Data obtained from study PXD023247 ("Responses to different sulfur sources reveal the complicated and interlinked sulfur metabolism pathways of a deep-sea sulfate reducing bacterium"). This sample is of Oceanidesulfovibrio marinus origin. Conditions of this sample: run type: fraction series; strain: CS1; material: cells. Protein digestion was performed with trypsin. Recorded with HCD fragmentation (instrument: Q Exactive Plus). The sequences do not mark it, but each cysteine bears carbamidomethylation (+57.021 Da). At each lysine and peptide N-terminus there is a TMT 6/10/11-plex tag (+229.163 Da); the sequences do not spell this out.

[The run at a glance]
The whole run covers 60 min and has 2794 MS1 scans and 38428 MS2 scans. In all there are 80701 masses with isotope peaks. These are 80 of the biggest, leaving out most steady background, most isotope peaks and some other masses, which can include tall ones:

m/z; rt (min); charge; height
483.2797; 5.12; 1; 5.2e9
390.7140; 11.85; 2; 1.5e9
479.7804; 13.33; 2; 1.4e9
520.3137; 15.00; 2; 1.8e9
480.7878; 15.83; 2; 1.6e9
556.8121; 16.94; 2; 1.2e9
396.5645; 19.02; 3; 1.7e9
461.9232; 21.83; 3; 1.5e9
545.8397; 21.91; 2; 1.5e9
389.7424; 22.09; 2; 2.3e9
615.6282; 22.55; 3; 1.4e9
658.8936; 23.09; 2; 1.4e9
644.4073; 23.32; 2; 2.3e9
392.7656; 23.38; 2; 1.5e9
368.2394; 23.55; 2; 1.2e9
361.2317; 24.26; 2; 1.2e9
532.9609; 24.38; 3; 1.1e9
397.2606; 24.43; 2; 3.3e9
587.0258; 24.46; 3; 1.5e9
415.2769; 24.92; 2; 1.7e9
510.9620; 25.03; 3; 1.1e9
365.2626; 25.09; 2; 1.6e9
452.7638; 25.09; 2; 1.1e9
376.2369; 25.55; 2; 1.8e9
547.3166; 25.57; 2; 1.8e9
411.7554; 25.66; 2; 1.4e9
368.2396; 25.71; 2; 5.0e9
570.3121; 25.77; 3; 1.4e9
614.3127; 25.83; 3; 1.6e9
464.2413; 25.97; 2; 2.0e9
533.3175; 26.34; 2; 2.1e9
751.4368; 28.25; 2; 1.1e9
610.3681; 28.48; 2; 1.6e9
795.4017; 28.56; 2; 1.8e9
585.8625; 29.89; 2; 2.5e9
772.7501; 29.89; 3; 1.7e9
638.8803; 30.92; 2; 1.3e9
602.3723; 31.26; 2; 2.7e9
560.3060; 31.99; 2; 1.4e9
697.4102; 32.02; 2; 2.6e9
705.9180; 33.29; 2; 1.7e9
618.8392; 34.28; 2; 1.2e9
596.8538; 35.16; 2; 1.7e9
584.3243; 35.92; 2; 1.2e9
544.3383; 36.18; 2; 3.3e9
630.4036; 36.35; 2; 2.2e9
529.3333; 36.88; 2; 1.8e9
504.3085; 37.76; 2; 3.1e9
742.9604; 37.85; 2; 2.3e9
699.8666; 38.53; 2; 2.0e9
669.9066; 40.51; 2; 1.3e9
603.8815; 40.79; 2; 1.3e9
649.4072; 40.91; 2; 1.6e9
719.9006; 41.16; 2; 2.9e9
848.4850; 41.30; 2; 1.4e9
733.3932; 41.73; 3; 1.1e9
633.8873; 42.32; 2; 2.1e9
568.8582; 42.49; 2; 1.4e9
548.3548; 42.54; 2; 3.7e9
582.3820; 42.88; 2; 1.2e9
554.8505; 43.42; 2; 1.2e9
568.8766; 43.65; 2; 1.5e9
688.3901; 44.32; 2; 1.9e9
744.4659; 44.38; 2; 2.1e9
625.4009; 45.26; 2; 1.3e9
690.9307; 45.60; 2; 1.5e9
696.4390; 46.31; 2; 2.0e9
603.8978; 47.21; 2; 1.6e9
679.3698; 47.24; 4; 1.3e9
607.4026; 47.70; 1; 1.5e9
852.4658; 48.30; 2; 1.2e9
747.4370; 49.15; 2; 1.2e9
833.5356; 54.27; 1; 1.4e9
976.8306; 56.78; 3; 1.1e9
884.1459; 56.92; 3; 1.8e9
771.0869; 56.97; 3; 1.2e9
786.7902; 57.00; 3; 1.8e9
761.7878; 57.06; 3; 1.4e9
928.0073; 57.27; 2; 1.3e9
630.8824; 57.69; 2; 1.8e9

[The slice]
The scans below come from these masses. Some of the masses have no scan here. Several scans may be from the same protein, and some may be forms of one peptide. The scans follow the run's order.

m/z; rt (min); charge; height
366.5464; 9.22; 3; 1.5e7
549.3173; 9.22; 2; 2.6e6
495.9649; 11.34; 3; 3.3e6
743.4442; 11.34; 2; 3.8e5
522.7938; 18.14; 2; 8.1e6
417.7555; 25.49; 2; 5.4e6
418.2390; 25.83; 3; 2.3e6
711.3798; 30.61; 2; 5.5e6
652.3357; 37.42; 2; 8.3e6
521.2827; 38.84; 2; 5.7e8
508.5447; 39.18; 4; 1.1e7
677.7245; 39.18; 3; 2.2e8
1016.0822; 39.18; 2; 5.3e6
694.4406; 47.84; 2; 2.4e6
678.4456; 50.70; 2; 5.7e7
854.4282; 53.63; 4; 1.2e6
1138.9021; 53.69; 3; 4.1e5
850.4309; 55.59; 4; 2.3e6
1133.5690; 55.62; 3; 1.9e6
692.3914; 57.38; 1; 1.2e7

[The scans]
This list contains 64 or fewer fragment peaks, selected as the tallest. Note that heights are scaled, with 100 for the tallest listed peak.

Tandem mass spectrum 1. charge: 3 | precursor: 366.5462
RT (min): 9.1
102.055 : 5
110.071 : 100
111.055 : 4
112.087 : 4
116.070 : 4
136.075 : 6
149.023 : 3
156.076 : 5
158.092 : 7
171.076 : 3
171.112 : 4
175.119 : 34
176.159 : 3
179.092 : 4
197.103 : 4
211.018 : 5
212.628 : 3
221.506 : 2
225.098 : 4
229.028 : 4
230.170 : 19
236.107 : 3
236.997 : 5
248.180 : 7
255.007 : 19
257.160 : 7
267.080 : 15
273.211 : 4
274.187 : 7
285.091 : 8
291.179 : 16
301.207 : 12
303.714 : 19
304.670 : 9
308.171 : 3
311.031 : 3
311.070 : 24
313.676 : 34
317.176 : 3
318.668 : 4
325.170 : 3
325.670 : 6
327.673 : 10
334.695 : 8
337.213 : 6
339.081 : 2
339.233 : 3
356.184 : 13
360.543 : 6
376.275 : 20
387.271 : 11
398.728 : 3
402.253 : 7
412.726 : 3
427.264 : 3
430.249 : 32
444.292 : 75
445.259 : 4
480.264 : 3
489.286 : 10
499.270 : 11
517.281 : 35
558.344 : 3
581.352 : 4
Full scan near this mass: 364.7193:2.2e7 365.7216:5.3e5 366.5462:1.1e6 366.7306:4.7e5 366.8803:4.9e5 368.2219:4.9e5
Rank 1: AESHGLVR
How sure: confident, 99%
From: DNA 3'-5' helicase (DQK91_12975, A0A6P1ZIV5)
Labelled peaks: 175.119 -> y_1, 274.187 -> y_2, 387.271 -> y_3, 444.292 -> y_4, 581.352 -> y_5, 291.179 -> y_5^2, 334.695 -> y_6^2, 301.207 -> b_1, 430.249 -> b_2, 517.281 -> b_3, 327.673 -> b_4^2, 356.184 -> b_5^2, 412.726 -> b_6^2, 158.092 -> y_1-NH3, 257.160 -> y_2-NH3, 427.264 -> y_4-NH3, 499.270 -> b_3-H2O, 318.668 -> b_4-H2O^2, 273.211 -> a_1, 402.253 -> a_2, 489.286 -> a_3, 360.543 -> p-H2O^3, 171.112 -> internal GL, 197.103 -> internal SH-CO, 225.098 -> internal SH, 308.171 -> internal HGL, 102.055 -> immonium E, 110.071 -> immonium H, 112.087 -> immonium R-NH3, 230.170 -> tag ion

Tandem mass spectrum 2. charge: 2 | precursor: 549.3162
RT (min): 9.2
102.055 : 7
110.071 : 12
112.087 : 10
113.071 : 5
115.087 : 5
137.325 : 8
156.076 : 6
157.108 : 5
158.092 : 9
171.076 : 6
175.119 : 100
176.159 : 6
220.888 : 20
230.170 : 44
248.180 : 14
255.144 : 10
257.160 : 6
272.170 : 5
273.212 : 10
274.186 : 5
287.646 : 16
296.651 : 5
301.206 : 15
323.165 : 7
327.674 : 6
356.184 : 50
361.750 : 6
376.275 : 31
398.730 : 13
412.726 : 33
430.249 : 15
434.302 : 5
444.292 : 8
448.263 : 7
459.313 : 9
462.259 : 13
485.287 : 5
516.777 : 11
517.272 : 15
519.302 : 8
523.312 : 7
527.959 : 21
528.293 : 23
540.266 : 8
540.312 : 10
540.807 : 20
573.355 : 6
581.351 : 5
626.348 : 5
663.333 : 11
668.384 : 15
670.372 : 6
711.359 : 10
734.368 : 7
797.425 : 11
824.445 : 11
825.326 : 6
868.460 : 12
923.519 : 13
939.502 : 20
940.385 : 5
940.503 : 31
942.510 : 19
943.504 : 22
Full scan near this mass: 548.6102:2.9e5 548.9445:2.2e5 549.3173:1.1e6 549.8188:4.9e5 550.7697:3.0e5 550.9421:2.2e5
The same neutral mass as scan 1, at another charge and at about the same time. Shared peaks include that scan's b_2, b_4^2, b_5^2, b_6^2, y_1, y_2, y_4 and y_5.
Rank 1: AESHGLVR
How sure: confident, 99%
From: DNA 3'-5' helicase (DQK91_12975, A0A6P1ZIV5)
Labelled peaks: 175.119 -> y_1, 274.186 -> y_2, 444.292 -> y_4, 581.351 -> y_5, 668.384 -> y_6, 797.425 -> y_7, 301.206 -> b_1, 430.249 -> b_2, 327.674 -> b_4^2, 711.359 -> b_5, 356.184 -> b_5^2, 824.445 -> b_6, 412.726 -> b_6^2, 923.519 -> b_7, 462.259 -> b_7^2, 157.108 -> y_1-H2O, 158.092 -> y_1-NH3, 257.160 -> y_2-NH3, 273.212 -> a_1, 540.312 -> p-H2O^2, 540.807 -> p-NH3^2, 102.055 -> immonium E, 110.071 -> immonium H, 112.087 -> immonium R-NH3, 230.170 -> tag ion

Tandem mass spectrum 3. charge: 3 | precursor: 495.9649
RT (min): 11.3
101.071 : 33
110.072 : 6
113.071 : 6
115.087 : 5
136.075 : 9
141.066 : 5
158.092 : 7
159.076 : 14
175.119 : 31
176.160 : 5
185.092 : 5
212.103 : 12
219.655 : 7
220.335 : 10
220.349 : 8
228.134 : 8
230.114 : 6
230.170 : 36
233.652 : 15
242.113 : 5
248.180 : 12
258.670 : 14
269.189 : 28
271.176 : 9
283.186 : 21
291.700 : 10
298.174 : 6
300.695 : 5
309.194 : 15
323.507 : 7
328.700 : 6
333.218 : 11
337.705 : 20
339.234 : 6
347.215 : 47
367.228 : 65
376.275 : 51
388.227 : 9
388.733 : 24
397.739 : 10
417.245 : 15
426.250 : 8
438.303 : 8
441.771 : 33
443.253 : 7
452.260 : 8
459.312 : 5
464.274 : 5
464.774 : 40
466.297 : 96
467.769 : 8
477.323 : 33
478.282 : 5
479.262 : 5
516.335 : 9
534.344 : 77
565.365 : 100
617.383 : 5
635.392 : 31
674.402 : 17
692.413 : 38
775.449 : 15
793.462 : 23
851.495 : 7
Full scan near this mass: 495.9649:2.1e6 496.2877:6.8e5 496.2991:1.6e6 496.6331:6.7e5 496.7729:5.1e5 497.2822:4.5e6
Rank 1: HVVQTGTGTK
How sure: confident, 99%
From: Penicillin-binding protein 1A (DQK91_03505, A0A6P1ZJ69)
Labelled peaks: 376.275 -> y_1, 477.323 -> y_2, 534.344 -> y_3, 635.392 -> y_4, 692.413 -> y_5, 793.462 -> y_6, 367.228 -> b_1, 466.297 -> b_2, 233.652 -> b_2^2, 565.365 -> b_3, 283.186 -> b_3^2, 347.215 -> b_4^2, 397.739 -> b_5^2, 851.495 -> b_6, 426.250 -> b_6^2, 459.312 -> y_2-H2O, 516.335 -> y_3-H2O, 258.670 -> y_3-H2O^2, 617.383 -> y_4-H2O, 309.194 -> y_4-H2O^2, 674.402 -> y_5-H2O, 337.705 -> y_5-H2O^2, 775.449 -> y_6-H2O, 388.227 -> y_6-H2O^2, 452.260 -> y_7-H2O^2, 388.733 -> b_5-H2O^2, 417.245 -> b_6-H2O^2, 467.769 -> b_7-H2O^2, 339.234 -> a_1, 438.303 -> a_2, 141.066 -> internal TG-H2O, 159.076 -> internal TG, 212.103 -> internal QT-H2O, 228.134 -> internal VQ, 230.114 -> internal QT, 101.071 -> immonium Q, 110.072 -> immonium H, 230.170 -> tag ion

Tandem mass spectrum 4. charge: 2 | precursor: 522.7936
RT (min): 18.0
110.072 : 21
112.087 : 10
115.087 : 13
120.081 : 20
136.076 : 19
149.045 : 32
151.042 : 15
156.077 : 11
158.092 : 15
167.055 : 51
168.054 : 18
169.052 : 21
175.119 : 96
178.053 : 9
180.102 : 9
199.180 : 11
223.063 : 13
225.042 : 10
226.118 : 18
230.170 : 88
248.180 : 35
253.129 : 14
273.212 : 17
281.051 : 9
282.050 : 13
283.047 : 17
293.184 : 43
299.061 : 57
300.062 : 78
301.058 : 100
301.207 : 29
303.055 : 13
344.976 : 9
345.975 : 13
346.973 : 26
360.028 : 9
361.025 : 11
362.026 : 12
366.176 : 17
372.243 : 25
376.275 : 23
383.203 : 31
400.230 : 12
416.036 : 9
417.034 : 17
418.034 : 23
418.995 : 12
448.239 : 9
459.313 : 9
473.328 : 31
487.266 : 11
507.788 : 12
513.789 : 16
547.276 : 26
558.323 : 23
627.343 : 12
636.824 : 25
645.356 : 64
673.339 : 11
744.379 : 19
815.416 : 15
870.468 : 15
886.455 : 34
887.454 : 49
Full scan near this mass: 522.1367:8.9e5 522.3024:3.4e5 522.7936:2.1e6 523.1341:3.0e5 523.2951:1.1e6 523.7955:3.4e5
Rank 1: AAWSPQR
How sure: confident, 99%
From: Imidazoleglycerol-phosphate dehydratase (hisB, A0A6P1ZGS3)
Labelled peaks: 175.119 -> y_1, 400.230 -> y_3, 487.266 -> y_4, 673.339 -> y_5, 744.379 -> y_6, 301.207 -> b_1, 372.243 -> b_2, 558.323 -> b_3, 645.356 -> b_4, 870.468 -> b_6, 158.092 -> y_1-NH3, 383.203 -> y_3-NH3, 627.343 -> b_4-H2O, 273.212 -> a_1, 513.789 -> p-H2O^2, 112.087 -> immonium R-NH3, 230.170 -> tag ion

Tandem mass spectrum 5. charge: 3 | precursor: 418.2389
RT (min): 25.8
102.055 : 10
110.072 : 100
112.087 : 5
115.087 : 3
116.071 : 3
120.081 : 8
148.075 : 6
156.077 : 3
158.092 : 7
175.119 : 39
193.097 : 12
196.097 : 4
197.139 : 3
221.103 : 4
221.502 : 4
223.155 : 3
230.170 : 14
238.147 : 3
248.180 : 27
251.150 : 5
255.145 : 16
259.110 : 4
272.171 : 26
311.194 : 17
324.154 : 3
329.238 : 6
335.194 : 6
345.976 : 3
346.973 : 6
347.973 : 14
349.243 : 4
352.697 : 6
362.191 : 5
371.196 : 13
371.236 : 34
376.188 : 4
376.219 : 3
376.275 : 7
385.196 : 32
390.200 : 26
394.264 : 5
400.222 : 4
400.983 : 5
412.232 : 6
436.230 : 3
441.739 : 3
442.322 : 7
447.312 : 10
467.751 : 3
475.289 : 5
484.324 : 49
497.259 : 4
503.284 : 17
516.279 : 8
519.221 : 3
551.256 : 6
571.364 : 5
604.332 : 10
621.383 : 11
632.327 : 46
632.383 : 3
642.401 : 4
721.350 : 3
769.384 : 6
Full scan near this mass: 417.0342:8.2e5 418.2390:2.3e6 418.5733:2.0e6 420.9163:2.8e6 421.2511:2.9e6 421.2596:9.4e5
Rank 1: CLEHLVPR
How sure: confident, 99%
From: DNA 3'-5' helicase (DQK91_12975, A0A6P1ZIV5)
Labelled peaks: 175.119 -> y_1, 272.171 -> y_2, 371.236 -> y_3, 484.324 -> y_4, 621.383 -> y_5, 311.194 -> y_5^2, 390.200 -> b_1, 503.284 -> b_2, 632.327 -> b_3, 769.384 -> b_4, 385.196 -> b_4^2, 441.739 -> b_5^2, 158.092 -> y_1-NH3, 255.145 -> y_2-NH3, 376.188 -> b_4-H2O^2, 475.289 -> a_2, 604.332 -> a_3, 412.232 -> p-H2O^3, 223.155 -> internal HL-CO, 251.150 -> internal HL, 102.055 -> immonium E, 110.072 -> immonium H, 112.087 -> immonium R-NH3, 230.170 -> tag ion

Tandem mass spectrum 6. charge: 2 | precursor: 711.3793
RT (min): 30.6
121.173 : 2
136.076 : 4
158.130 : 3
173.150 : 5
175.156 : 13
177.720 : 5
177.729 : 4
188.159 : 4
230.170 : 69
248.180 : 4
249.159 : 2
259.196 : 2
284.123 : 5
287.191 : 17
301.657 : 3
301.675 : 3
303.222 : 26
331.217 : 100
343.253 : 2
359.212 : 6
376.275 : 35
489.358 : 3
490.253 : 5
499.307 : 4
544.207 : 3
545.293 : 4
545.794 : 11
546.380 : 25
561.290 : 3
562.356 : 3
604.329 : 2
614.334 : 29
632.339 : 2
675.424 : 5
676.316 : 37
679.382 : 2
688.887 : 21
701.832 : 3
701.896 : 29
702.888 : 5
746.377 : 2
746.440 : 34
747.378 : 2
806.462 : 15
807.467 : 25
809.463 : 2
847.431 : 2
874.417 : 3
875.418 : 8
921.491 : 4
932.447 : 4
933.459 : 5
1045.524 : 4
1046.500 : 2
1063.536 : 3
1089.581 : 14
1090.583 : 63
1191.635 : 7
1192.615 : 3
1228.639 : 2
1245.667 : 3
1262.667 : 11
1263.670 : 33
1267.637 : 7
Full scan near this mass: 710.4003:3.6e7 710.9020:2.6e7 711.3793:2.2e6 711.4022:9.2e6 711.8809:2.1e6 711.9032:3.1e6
Rank 1: EMADPSWK
How sure: confident, 99%
From: Penicillin-binding protein 1A (DQK91_03505, A0A6P1ZJ69)
Labelled peaks: 376.275 -> y_1, 562.356 -> y_2, 746.440 -> y_4, 1063.536 -> y_7, 359.212 -> b_1, 490.253 -> b_2, 561.290 -> b_3, 676.316 -> b_4, 1045.524 -> y_7-H2O, 331.217 -> a_1, 284.123 -> internal ADP, 230.170 -> tag ion
Likely co-fragmented peptide: TPADMEGLK (2+, m/z 710.40): 489.358 -> y_2, 499.307 -> b_3, 546.380 -> y_3, 614.334 -> b_4, 675.424 -> y_4, 806.462 -> y_5, 874.417 -> b_6, 921.491 -> y_6, 1089.581 -> y_8

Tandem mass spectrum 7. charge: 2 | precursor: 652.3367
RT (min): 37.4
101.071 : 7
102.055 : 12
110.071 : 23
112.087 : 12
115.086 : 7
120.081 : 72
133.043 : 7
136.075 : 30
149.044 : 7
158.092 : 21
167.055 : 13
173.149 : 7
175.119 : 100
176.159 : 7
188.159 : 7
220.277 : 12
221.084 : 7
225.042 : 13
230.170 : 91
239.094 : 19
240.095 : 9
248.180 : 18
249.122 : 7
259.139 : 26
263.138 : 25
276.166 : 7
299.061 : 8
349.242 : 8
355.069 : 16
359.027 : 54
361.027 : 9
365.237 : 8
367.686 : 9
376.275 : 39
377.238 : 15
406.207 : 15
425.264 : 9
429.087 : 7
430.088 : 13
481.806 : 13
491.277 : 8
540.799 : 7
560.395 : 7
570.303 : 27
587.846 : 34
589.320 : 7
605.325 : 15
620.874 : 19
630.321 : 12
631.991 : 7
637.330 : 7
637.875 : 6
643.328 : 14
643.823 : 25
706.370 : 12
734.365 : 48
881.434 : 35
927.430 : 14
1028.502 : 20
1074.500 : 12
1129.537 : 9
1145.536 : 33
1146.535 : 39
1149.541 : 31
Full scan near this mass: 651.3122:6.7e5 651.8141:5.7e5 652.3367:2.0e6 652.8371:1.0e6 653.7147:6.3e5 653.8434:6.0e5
Rank 1: FNNEFFTR
How sure: confident, 99%
From: DNA 3'-5' helicase (DQK91_12975, A0A6P1ZIV5)
Labelled peaks: 175.119 -> y_1, 276.166 -> y_2, 570.303 -> y_4, 927.430 -> y_7, 377.238 -> b_1, 491.277 -> b_2, 605.325 -> b_3, 734.365 -> b_4, 881.434 -> b_5, 1028.502 -> b_6, 158.092 -> y_1-NH3, 259.139 -> y_2-NH3, 406.207 -> y_3-NH3, 349.242 -> a_1, 706.370 -> a_4, 643.328 -> p-H2O^2, 643.823 -> p-NH3^2, 102.055 -> immonium E, 112.087 -> immonium R-NH3, 120.081 -> immonium F, 230.170 -> tag ion

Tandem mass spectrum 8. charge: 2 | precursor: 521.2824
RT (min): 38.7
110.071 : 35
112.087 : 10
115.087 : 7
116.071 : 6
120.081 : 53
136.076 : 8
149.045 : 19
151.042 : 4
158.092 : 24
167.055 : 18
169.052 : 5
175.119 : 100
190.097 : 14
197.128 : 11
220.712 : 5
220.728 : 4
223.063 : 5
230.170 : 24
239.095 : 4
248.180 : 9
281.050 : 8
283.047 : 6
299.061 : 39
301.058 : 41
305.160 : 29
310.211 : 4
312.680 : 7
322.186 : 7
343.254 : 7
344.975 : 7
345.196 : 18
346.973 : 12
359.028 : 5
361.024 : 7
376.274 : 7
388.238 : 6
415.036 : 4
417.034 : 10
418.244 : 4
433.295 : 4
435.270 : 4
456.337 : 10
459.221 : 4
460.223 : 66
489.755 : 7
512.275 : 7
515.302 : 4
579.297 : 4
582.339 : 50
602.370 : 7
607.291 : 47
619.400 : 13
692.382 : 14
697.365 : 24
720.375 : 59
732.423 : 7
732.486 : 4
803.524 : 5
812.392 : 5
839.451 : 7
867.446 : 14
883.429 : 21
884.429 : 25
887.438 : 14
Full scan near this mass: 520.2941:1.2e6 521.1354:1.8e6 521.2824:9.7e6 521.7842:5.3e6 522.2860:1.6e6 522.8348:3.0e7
Rank 1: no peptide assigned

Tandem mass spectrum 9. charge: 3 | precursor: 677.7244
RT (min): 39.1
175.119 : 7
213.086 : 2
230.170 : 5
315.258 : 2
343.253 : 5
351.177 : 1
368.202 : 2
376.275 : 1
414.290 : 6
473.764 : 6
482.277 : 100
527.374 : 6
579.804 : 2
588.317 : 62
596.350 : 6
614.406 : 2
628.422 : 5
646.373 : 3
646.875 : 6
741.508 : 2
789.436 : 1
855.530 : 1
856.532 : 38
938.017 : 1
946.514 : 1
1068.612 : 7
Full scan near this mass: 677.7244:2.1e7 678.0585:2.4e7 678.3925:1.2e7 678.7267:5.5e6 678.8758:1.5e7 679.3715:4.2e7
Rank 1: LALTLDPDPNRPPQVR
How sure: confident, 99%
From: Imidazoleglycerol-phosphate dehydratase (hisB, A0A6P1ZGS3)
Labelled peaks: 175.119 -> y_1, 596.350 -> y_5, 482.277 -> y_8^2, 588.317 -> y_10^2, 343.253 -> b_1, 414.290 -> b_2, 527.374 -> b_3, 628.422 -> b_4, 741.508 -> b_5, 856.532 -> b_6, 1068.612 -> b_8, 946.514 -> y_8-NH3, 473.764 -> y_8-NH3^2, 579.804 -> y_10-NH3^2, 315.258 -> a_1, 213.086 -> internal DP, 368.202 -> internal PNR, 230.170 -> tag ion

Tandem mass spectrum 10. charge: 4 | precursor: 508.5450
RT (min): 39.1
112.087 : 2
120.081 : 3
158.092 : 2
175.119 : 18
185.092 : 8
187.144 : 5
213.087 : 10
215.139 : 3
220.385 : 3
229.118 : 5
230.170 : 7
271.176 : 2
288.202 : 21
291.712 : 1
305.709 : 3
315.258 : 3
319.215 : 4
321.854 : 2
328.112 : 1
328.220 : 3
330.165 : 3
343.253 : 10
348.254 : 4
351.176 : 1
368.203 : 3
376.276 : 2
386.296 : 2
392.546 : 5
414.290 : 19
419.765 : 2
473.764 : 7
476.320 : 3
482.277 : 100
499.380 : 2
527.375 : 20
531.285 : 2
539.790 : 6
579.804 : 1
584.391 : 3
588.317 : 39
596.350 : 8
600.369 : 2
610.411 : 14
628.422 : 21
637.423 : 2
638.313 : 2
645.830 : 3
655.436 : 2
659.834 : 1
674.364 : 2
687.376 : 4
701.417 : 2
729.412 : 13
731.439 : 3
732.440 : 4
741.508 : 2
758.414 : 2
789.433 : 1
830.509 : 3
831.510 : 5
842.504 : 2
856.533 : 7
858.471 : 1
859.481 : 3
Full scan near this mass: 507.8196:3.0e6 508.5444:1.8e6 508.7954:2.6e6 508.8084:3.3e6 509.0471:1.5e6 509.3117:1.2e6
The same neutral mass as scan 9, at another charge and at about the same time. Recurring here: that scan's b_3, b_4, b_5, b_6, y_1, y_5, y_8^2 and y_10^2.
Rank 1: LALTLDPDPNRPPQVR
How sure: confident, 99%
From: Imidazoleglycerol-phosphate dehydratase (hisB, A0A6P1ZGS3)
Labelled peaks: 175.119 -> y_1, 596.350 -> y_5, 482.277 -> y_8^2, 321.854 -> y_8^3, 539.790 -> y_9^2, 588.317 -> y_10^2, 392.546 -> y_10^3, 645.830 -> y_11^2, 343.253 -> b_1, 414.290 -> b_2, 527.375 -> b_3, 628.422 -> b_4, 741.508 -> b_5, 856.533 -> b_6, 158.092 -> y_1-NH3, 473.764 -> y_8-NH3^2, 579.804 -> y_10-NH3^2, 610.411 -> b_4-H2O, 758.414 -> b_12-NH3^2, 315.258 -> a_1, 386.296 -> a_2, 499.380 -> a_3, 185.092 -> internal DP-CO, 187.144 -> internal LT-CO, 213.087 -> internal DP, 215.139 -> internal LT, 229.118 -> internal LD, 328.112 -> internal DPD, 328.220 -> internal LTL, 330.165 -> internal TLD, 368.203 -> internal PNR, 112.087 -> immonium R-NH3, 230.170 -> tag ion

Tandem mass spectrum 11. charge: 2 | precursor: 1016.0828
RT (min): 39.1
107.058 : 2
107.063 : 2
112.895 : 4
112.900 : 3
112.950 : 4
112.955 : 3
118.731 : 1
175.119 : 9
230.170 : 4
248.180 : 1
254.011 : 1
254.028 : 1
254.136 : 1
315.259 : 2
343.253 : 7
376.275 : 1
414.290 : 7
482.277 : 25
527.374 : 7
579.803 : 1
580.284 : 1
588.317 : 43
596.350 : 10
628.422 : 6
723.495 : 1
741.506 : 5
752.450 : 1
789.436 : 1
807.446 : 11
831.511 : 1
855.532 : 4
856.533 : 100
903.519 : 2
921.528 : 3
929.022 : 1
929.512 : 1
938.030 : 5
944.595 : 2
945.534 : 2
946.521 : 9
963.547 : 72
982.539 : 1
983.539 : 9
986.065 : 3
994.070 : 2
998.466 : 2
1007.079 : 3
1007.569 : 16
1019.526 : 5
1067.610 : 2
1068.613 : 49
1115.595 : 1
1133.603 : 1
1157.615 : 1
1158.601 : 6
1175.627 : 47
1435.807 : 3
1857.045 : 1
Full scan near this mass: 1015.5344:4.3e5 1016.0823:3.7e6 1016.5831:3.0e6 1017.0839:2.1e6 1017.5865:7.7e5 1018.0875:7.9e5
Same neutral mass as scan 10, in a different charge state and at about the same time. The peaks in common include scan 10's b_3, b_4, b_5, b_6, y_1, y_5, y_8^2 and y_10^2.
Rank 1: LALTLDPDPNRPPQVR
How sure: confident, 99%
From: Imidazoleglycerol-phosphate dehydratase (hisB, A0A6P1ZGS3)
Labelled peaks: 175.119 -> y_1, 596.350 -> y_5, 752.450 -> y_6, 963.547 -> y_8, 482.277 -> y_8^2, 1175.627 -> y_10, 588.317 -> y_10^2, 343.253 -> b_1, 414.290 -> b_2, 527.374 -> b_3, 628.422 -> b_4, 741.506 -> b_5, 856.533 -> b_6, 1068.613 -> b_8, 1435.807 -> b_11, 1857.045 -> b_15, 929.022 -> b_15^2, 946.521 -> y_8-NH3, 1157.615 -> y_10-H2O, 1158.601 -> y_10-NH3, 579.803 -> y_10-NH3^2, 723.495 -> b_5-H2O, 315.259 -> a_1, 1007.079 -> p-H2O^2, 1007.569 -> p-NH3^2, 580.284 -> internal PDPNR, 230.170 -> tag ion

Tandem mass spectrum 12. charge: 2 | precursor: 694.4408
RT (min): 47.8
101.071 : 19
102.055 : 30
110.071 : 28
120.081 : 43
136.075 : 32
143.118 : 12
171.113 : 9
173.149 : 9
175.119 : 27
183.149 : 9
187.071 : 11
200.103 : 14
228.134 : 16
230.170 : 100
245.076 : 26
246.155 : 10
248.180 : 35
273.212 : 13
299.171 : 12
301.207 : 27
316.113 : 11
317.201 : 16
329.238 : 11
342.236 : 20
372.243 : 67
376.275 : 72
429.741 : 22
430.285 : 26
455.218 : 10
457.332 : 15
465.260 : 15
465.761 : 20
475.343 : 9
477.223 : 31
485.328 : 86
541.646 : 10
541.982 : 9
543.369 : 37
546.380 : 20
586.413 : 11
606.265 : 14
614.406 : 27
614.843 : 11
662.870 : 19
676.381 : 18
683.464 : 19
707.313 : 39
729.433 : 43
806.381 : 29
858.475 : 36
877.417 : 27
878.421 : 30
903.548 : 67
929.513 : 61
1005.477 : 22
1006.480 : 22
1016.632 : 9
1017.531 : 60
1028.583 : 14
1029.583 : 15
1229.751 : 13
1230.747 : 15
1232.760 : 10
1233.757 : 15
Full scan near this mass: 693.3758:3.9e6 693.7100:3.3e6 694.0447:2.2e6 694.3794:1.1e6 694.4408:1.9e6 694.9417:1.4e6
Rank 1: AALPIW[+31.9898]VK
How sure: probable, 90%
From: Penicillin-binding protein 1A (DQK91_03505, A0A6P1ZJ69)
Labelled peaks: 376.275 -> y_1, 475.343 -> y_2, 903.548 -> y_5, 1016.632 -> y_6, 301.207 -> b_1, 372.243 -> b_2, 485.328 -> b_3, 676.381 -> y_3-NH3, 273.212 -> a_1, 457.332 -> a_3, 230.170 -> tag ion

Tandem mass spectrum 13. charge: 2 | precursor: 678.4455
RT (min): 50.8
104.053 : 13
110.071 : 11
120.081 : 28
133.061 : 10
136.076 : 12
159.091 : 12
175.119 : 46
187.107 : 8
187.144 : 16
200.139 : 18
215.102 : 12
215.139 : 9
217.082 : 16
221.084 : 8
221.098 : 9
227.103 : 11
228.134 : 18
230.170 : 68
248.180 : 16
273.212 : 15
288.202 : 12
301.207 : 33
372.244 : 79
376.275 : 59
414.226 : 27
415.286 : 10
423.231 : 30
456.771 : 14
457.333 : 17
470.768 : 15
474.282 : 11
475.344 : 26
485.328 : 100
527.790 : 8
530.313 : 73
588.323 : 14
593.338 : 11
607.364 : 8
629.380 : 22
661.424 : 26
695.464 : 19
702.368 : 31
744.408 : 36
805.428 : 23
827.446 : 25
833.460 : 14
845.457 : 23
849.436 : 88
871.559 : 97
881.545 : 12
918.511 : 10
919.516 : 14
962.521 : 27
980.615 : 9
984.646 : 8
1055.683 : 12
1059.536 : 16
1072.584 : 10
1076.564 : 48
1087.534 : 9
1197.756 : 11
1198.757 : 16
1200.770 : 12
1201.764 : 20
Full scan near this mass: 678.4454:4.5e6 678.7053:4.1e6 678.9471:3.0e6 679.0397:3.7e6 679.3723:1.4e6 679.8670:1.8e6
Relative to scan 12, this peptide measures about 31.99 Da lighter. Shared peaks include scan 12's b_1, b_2, b_3, y_1 and y_2. Shifted by that mass: scan 12's y_5 to 871.559, y_6 to 984.646.
Rank 1: AALPIWVK
How sure: confident, 99%
From: Penicillin-binding protein 1A (DQK91_03505, A0A6P1ZJ69)
Labelled peaks: 376.275 -> y_1, 475.344 -> y_2, 661.424 -> y_3, 871.559 -> y_5, 984.646 -> y_6, 1055.683 -> y_7, 301.207 -> b_1, 372.244 -> b_2, 485.328 -> b_3, 695.464 -> b_5, 881.545 -> b_6, 980.615 -> b_7, 273.212 -> a_1, 457.333 -> a_3, 159.091 -> immonium W, 230.170 -> tag ion

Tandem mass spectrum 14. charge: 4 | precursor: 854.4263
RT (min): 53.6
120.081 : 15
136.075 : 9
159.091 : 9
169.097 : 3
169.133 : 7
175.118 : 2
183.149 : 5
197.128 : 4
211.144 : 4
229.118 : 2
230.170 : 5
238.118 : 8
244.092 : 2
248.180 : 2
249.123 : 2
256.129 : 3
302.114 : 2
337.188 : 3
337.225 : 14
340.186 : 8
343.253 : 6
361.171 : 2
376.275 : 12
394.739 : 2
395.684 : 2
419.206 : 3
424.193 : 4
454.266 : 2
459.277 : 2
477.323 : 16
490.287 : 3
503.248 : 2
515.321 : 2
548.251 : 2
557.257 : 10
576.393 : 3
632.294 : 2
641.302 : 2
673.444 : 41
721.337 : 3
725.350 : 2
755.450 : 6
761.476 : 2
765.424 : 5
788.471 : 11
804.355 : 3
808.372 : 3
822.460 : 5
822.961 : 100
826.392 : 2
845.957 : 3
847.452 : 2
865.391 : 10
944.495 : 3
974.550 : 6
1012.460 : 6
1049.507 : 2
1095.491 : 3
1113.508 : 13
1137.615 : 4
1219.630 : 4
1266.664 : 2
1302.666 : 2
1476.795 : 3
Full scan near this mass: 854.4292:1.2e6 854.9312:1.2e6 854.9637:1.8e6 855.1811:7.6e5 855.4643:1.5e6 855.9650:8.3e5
Rank 1: SAAM[+15.9949]DSGFTPASVVEDQPIEYWDPVTK
How sure: confident, 99%
From: Penicillin-binding protein 1A (DQK91_03505, A0A6P1ZJ69)
Labelled peaks: 376.275 -> y_1, 477.323 -> y_2, 576.393 -> y_3, 673.444 -> y_4, 337.225 -> y_4^2, 788.471 -> y_5, 394.739 -> y_5^2, 974.550 -> y_6, 1137.615 -> y_7, 1266.664 -> y_8, 1476.795 -> y_10, 459.277 -> b_3, 721.337 -> b_5, 808.372 -> b_6, 865.391 -> b_7, 1012.460 -> b_8, 1113.508 -> b_9, 1049.507 -> b_9-CH4SO, 1095.491 -> b_9-H2O, 169.097 -> internal PA, 169.133 -> internal PV-CO, 183.149 -> internal PI-CO, 197.128 -> internal PV, 211.144 -> internal PI, 229.118 -> internal VE, 238.118 -> internal PAS-H2O, 244.092 -> internal DQ, 249.123 -> internal FT, 256.129 -> internal PAS, 302.114 -> internal WD, 340.186 -> internal PIE, 454.266 -> internal PASVV, 503.248 -> internal PIEY, 804.355 -> internal PIEYWD, 120.081 -> immonium F, 136.075 -> immonium Y, 159.091 -> immonium W, 230.170 -> tag ion

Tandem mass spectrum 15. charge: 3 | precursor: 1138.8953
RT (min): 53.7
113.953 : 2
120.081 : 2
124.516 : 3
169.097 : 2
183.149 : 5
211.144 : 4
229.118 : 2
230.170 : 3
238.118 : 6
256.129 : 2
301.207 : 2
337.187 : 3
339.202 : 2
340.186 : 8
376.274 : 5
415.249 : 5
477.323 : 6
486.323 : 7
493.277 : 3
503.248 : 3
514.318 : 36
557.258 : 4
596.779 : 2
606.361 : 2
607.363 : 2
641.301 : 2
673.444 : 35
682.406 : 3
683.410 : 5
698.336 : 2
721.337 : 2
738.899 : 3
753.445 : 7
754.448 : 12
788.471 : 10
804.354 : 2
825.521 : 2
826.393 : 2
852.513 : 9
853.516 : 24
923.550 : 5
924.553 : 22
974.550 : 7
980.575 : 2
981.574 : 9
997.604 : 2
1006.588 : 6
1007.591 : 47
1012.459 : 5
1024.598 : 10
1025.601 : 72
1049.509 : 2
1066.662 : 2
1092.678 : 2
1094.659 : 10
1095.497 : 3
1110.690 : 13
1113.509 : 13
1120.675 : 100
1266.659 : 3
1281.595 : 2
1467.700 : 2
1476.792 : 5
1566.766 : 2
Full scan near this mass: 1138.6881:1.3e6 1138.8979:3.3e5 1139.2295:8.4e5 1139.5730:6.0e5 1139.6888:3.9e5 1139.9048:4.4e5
Same neutral mass as scan 14, at another charge and at about the same time. The peaks in common include scan 14's b_9, y_1, y_2, y_4, y_5, y_6, y_8 and y_10.
Rank 1: SAAM[+15.9949]DSGFTPASVVEDQPIEYWDPVTK
How sure: confident, 99%
From: Penicillin-binding protein 1A (DQK91_03505, A0A6P1ZJ69)
Labelled peaks: 376.274 -> y_1, 477.323 -> y_2, 673.444 -> y_4, 788.471 -> y_5, 974.550 -> y_6, 1266.659 -> y_8, 1476.792 -> y_10, 738.899 -> y_10^2, 721.337 -> b_5, 1012.459 -> b_8, 1113.509 -> b_9, 1281.595 -> b_11, 1467.700 -> b_13, 1566.766 -> b_14, 1049.509 -> b_9-CH4SO, 1095.497 -> b_9-H2O, 120.081 -> immonium F, 230.170 -> tag ion

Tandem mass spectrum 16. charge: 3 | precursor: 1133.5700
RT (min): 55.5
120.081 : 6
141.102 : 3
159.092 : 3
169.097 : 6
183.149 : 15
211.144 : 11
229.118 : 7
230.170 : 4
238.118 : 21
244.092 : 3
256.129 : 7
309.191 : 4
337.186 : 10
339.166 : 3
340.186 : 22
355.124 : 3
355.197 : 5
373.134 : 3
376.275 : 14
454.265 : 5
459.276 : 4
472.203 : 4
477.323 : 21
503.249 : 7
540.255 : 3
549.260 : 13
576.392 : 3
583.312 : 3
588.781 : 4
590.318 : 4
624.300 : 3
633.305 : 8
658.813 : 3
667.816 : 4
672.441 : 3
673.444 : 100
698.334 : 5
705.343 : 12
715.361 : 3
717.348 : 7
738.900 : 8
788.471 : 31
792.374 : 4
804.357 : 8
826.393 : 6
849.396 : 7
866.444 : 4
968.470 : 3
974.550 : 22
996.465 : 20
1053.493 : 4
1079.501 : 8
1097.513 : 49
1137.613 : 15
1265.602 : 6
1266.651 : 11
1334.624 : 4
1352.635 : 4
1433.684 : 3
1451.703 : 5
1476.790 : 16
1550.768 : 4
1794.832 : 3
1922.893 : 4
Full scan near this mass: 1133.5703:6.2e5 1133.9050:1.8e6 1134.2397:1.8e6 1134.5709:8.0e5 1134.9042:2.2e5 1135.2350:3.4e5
Against scan 15, the neutral mass is about 15.98 Da lighter. Shared peaks include scan 15's y_1, y_2, y_4, y_5, y_6, y_8, y_10 and y_10^2. Moved by the same mass: scan 15's b_8 to 996.465, b_9 to 1097.513, b_11 to 1265.602, b_13 to 1451.703, b_14 to 1550.768.
Rank 1: SAAMDSGFTPASVVEDQPIEYWDPVTK
How sure: confident, 99%
From: Penicillin-binding protein 1A (DQK91_03505, A0A6P1ZJ69)
Labelled peaks: 376.275 -> y_1, 477.323 -> y_2, 576.392 -> y_3, 673.444 -> y_4, 788.471 -> y_5, 974.550 -> y_6, 1137.613 -> y_7, 1266.651 -> y_8, 1476.790 -> y_10, 738.900 -> y_10^2, 459.276 -> b_3, 590.318 -> b_4, 705.343 -> b_5, 792.374 -> b_6, 849.396 -> b_7, 996.465 -> b_8, 1097.513 -> b_9, 1265.602 -> b_11, 1352.635 -> b_12, 1451.703 -> b_13, 1550.768 -> b_14, 1794.832 -> b_16, 1922.893 -> b_17, 1079.501 -> b_9-H2O, 1334.624 -> b_12-H2O, 1433.684 -> b_13-H2O, 968.470 -> a_8, 141.102 -> internal PA-CO, 169.097 -> internal PA, 183.149 -> internal PI-CO, 211.144 -> internal PI, 229.118 -> internal VE, 238.118 -> internal PAS-H2O, 244.092 -> internal DQ, 256.129 -> internal PAS, 340.186 -> internal PIE, 355.124 -> internal EDQ-H2O, 355.197 -> internal PASV, 373.134 -> internal EDQ, 454.265 -> internal PASVV, 472.203 -> internal VEDQ, 503.249 -> internal PIEY, 583.312 -> internal PASVVE, 804.357 -> internal PIEYWD, 120.081 -> immonium F, 159.092 -> immonium W, 230.170 -> tag ion

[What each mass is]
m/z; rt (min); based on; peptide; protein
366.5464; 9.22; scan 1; AESHGLVR; DNA 3'-5' helicase (A0A6P1ZIV5)
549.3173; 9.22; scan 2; AESHGLVR; DNA 3'-5' helicase (A0A6P1ZIV5)
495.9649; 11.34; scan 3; HVVQTGTGTK; Penicillin-binding protein 1A (A0A6P1ZJ69)
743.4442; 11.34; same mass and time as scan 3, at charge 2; HVVQTGTGTK; Penicillin-binding protein 1A (A0A6P1ZJ69)
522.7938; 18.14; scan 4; AAWSPQR; hisB
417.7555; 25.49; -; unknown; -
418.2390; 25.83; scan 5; CLEHLVPR; DNA 3'-5' helicase (A0A6P1ZIV5)
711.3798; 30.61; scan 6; EMADPSWK; Penicillin-binding protein 1A (A0A6P1ZJ69)
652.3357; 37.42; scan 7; FNNEFFTR; DNA 3'-5' helicase (A0A6P1ZIV5)
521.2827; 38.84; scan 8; unknown; -
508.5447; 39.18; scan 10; LALTLDPDPNRPPQVR; hisB
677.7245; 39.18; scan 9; LALTLDPDPNRPPQVR; hisB
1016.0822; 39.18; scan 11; LALTLDPDPNRPPQVR; hisB
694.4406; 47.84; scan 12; AALPIW[+31.9898]VK; Penicillin-binding protein 1A (A0A6P1ZJ69)
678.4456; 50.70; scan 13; AALPIWVK; Penicillin-binding protein 1A (A0A6P1ZJ69)
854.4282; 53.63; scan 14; SAAM[+15.9949]DSGFTPASVVEDQPIEYWDPVTK; Penicillin-binding protein 1A (A0A6P1ZJ69)
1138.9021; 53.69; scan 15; SAAM[+15.9949]DSGFTPASVVEDQPIEYWDPVTK; Penicillin-binding protein 1A (A0A6P1ZJ69)
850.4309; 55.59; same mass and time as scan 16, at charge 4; SAAMDSGFTPASVVEDQPIEYWDPVTK; Penicillin-binding protein 1A (A0A6P1ZJ69)
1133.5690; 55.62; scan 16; SAAMDSGFTPASVVEDQPIEYWDPVTK; Penicillin-binding protein 1A (A0A6P1ZJ69)
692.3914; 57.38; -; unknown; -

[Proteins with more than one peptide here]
- Scans 1, 2, 5 and 7: 3 peptides of DNA 3'-5' helicase (DQK91_12975, A0A6P1ZIV5). These scans cover residues 459-466, 512-519 and 932-939 of its 1079 residues.
- Scans 3, 6, 12, 13, 14, 15 and 16: 4 peptides of Penicillin-binding protein 1A (DQK91_03505, A0A6P1ZJ69). These scans cover residues 261-268, 535-561, 689-698 and 751-758 of its 831 residues.
- Scans 4, 9, 10 and 11: 2 peptides of Imidazoleglycerol-phosphate dehydratase (hisB, A0A6P1ZGS3). These scans cover residues 18-33 and 182-188 of its 199 residues.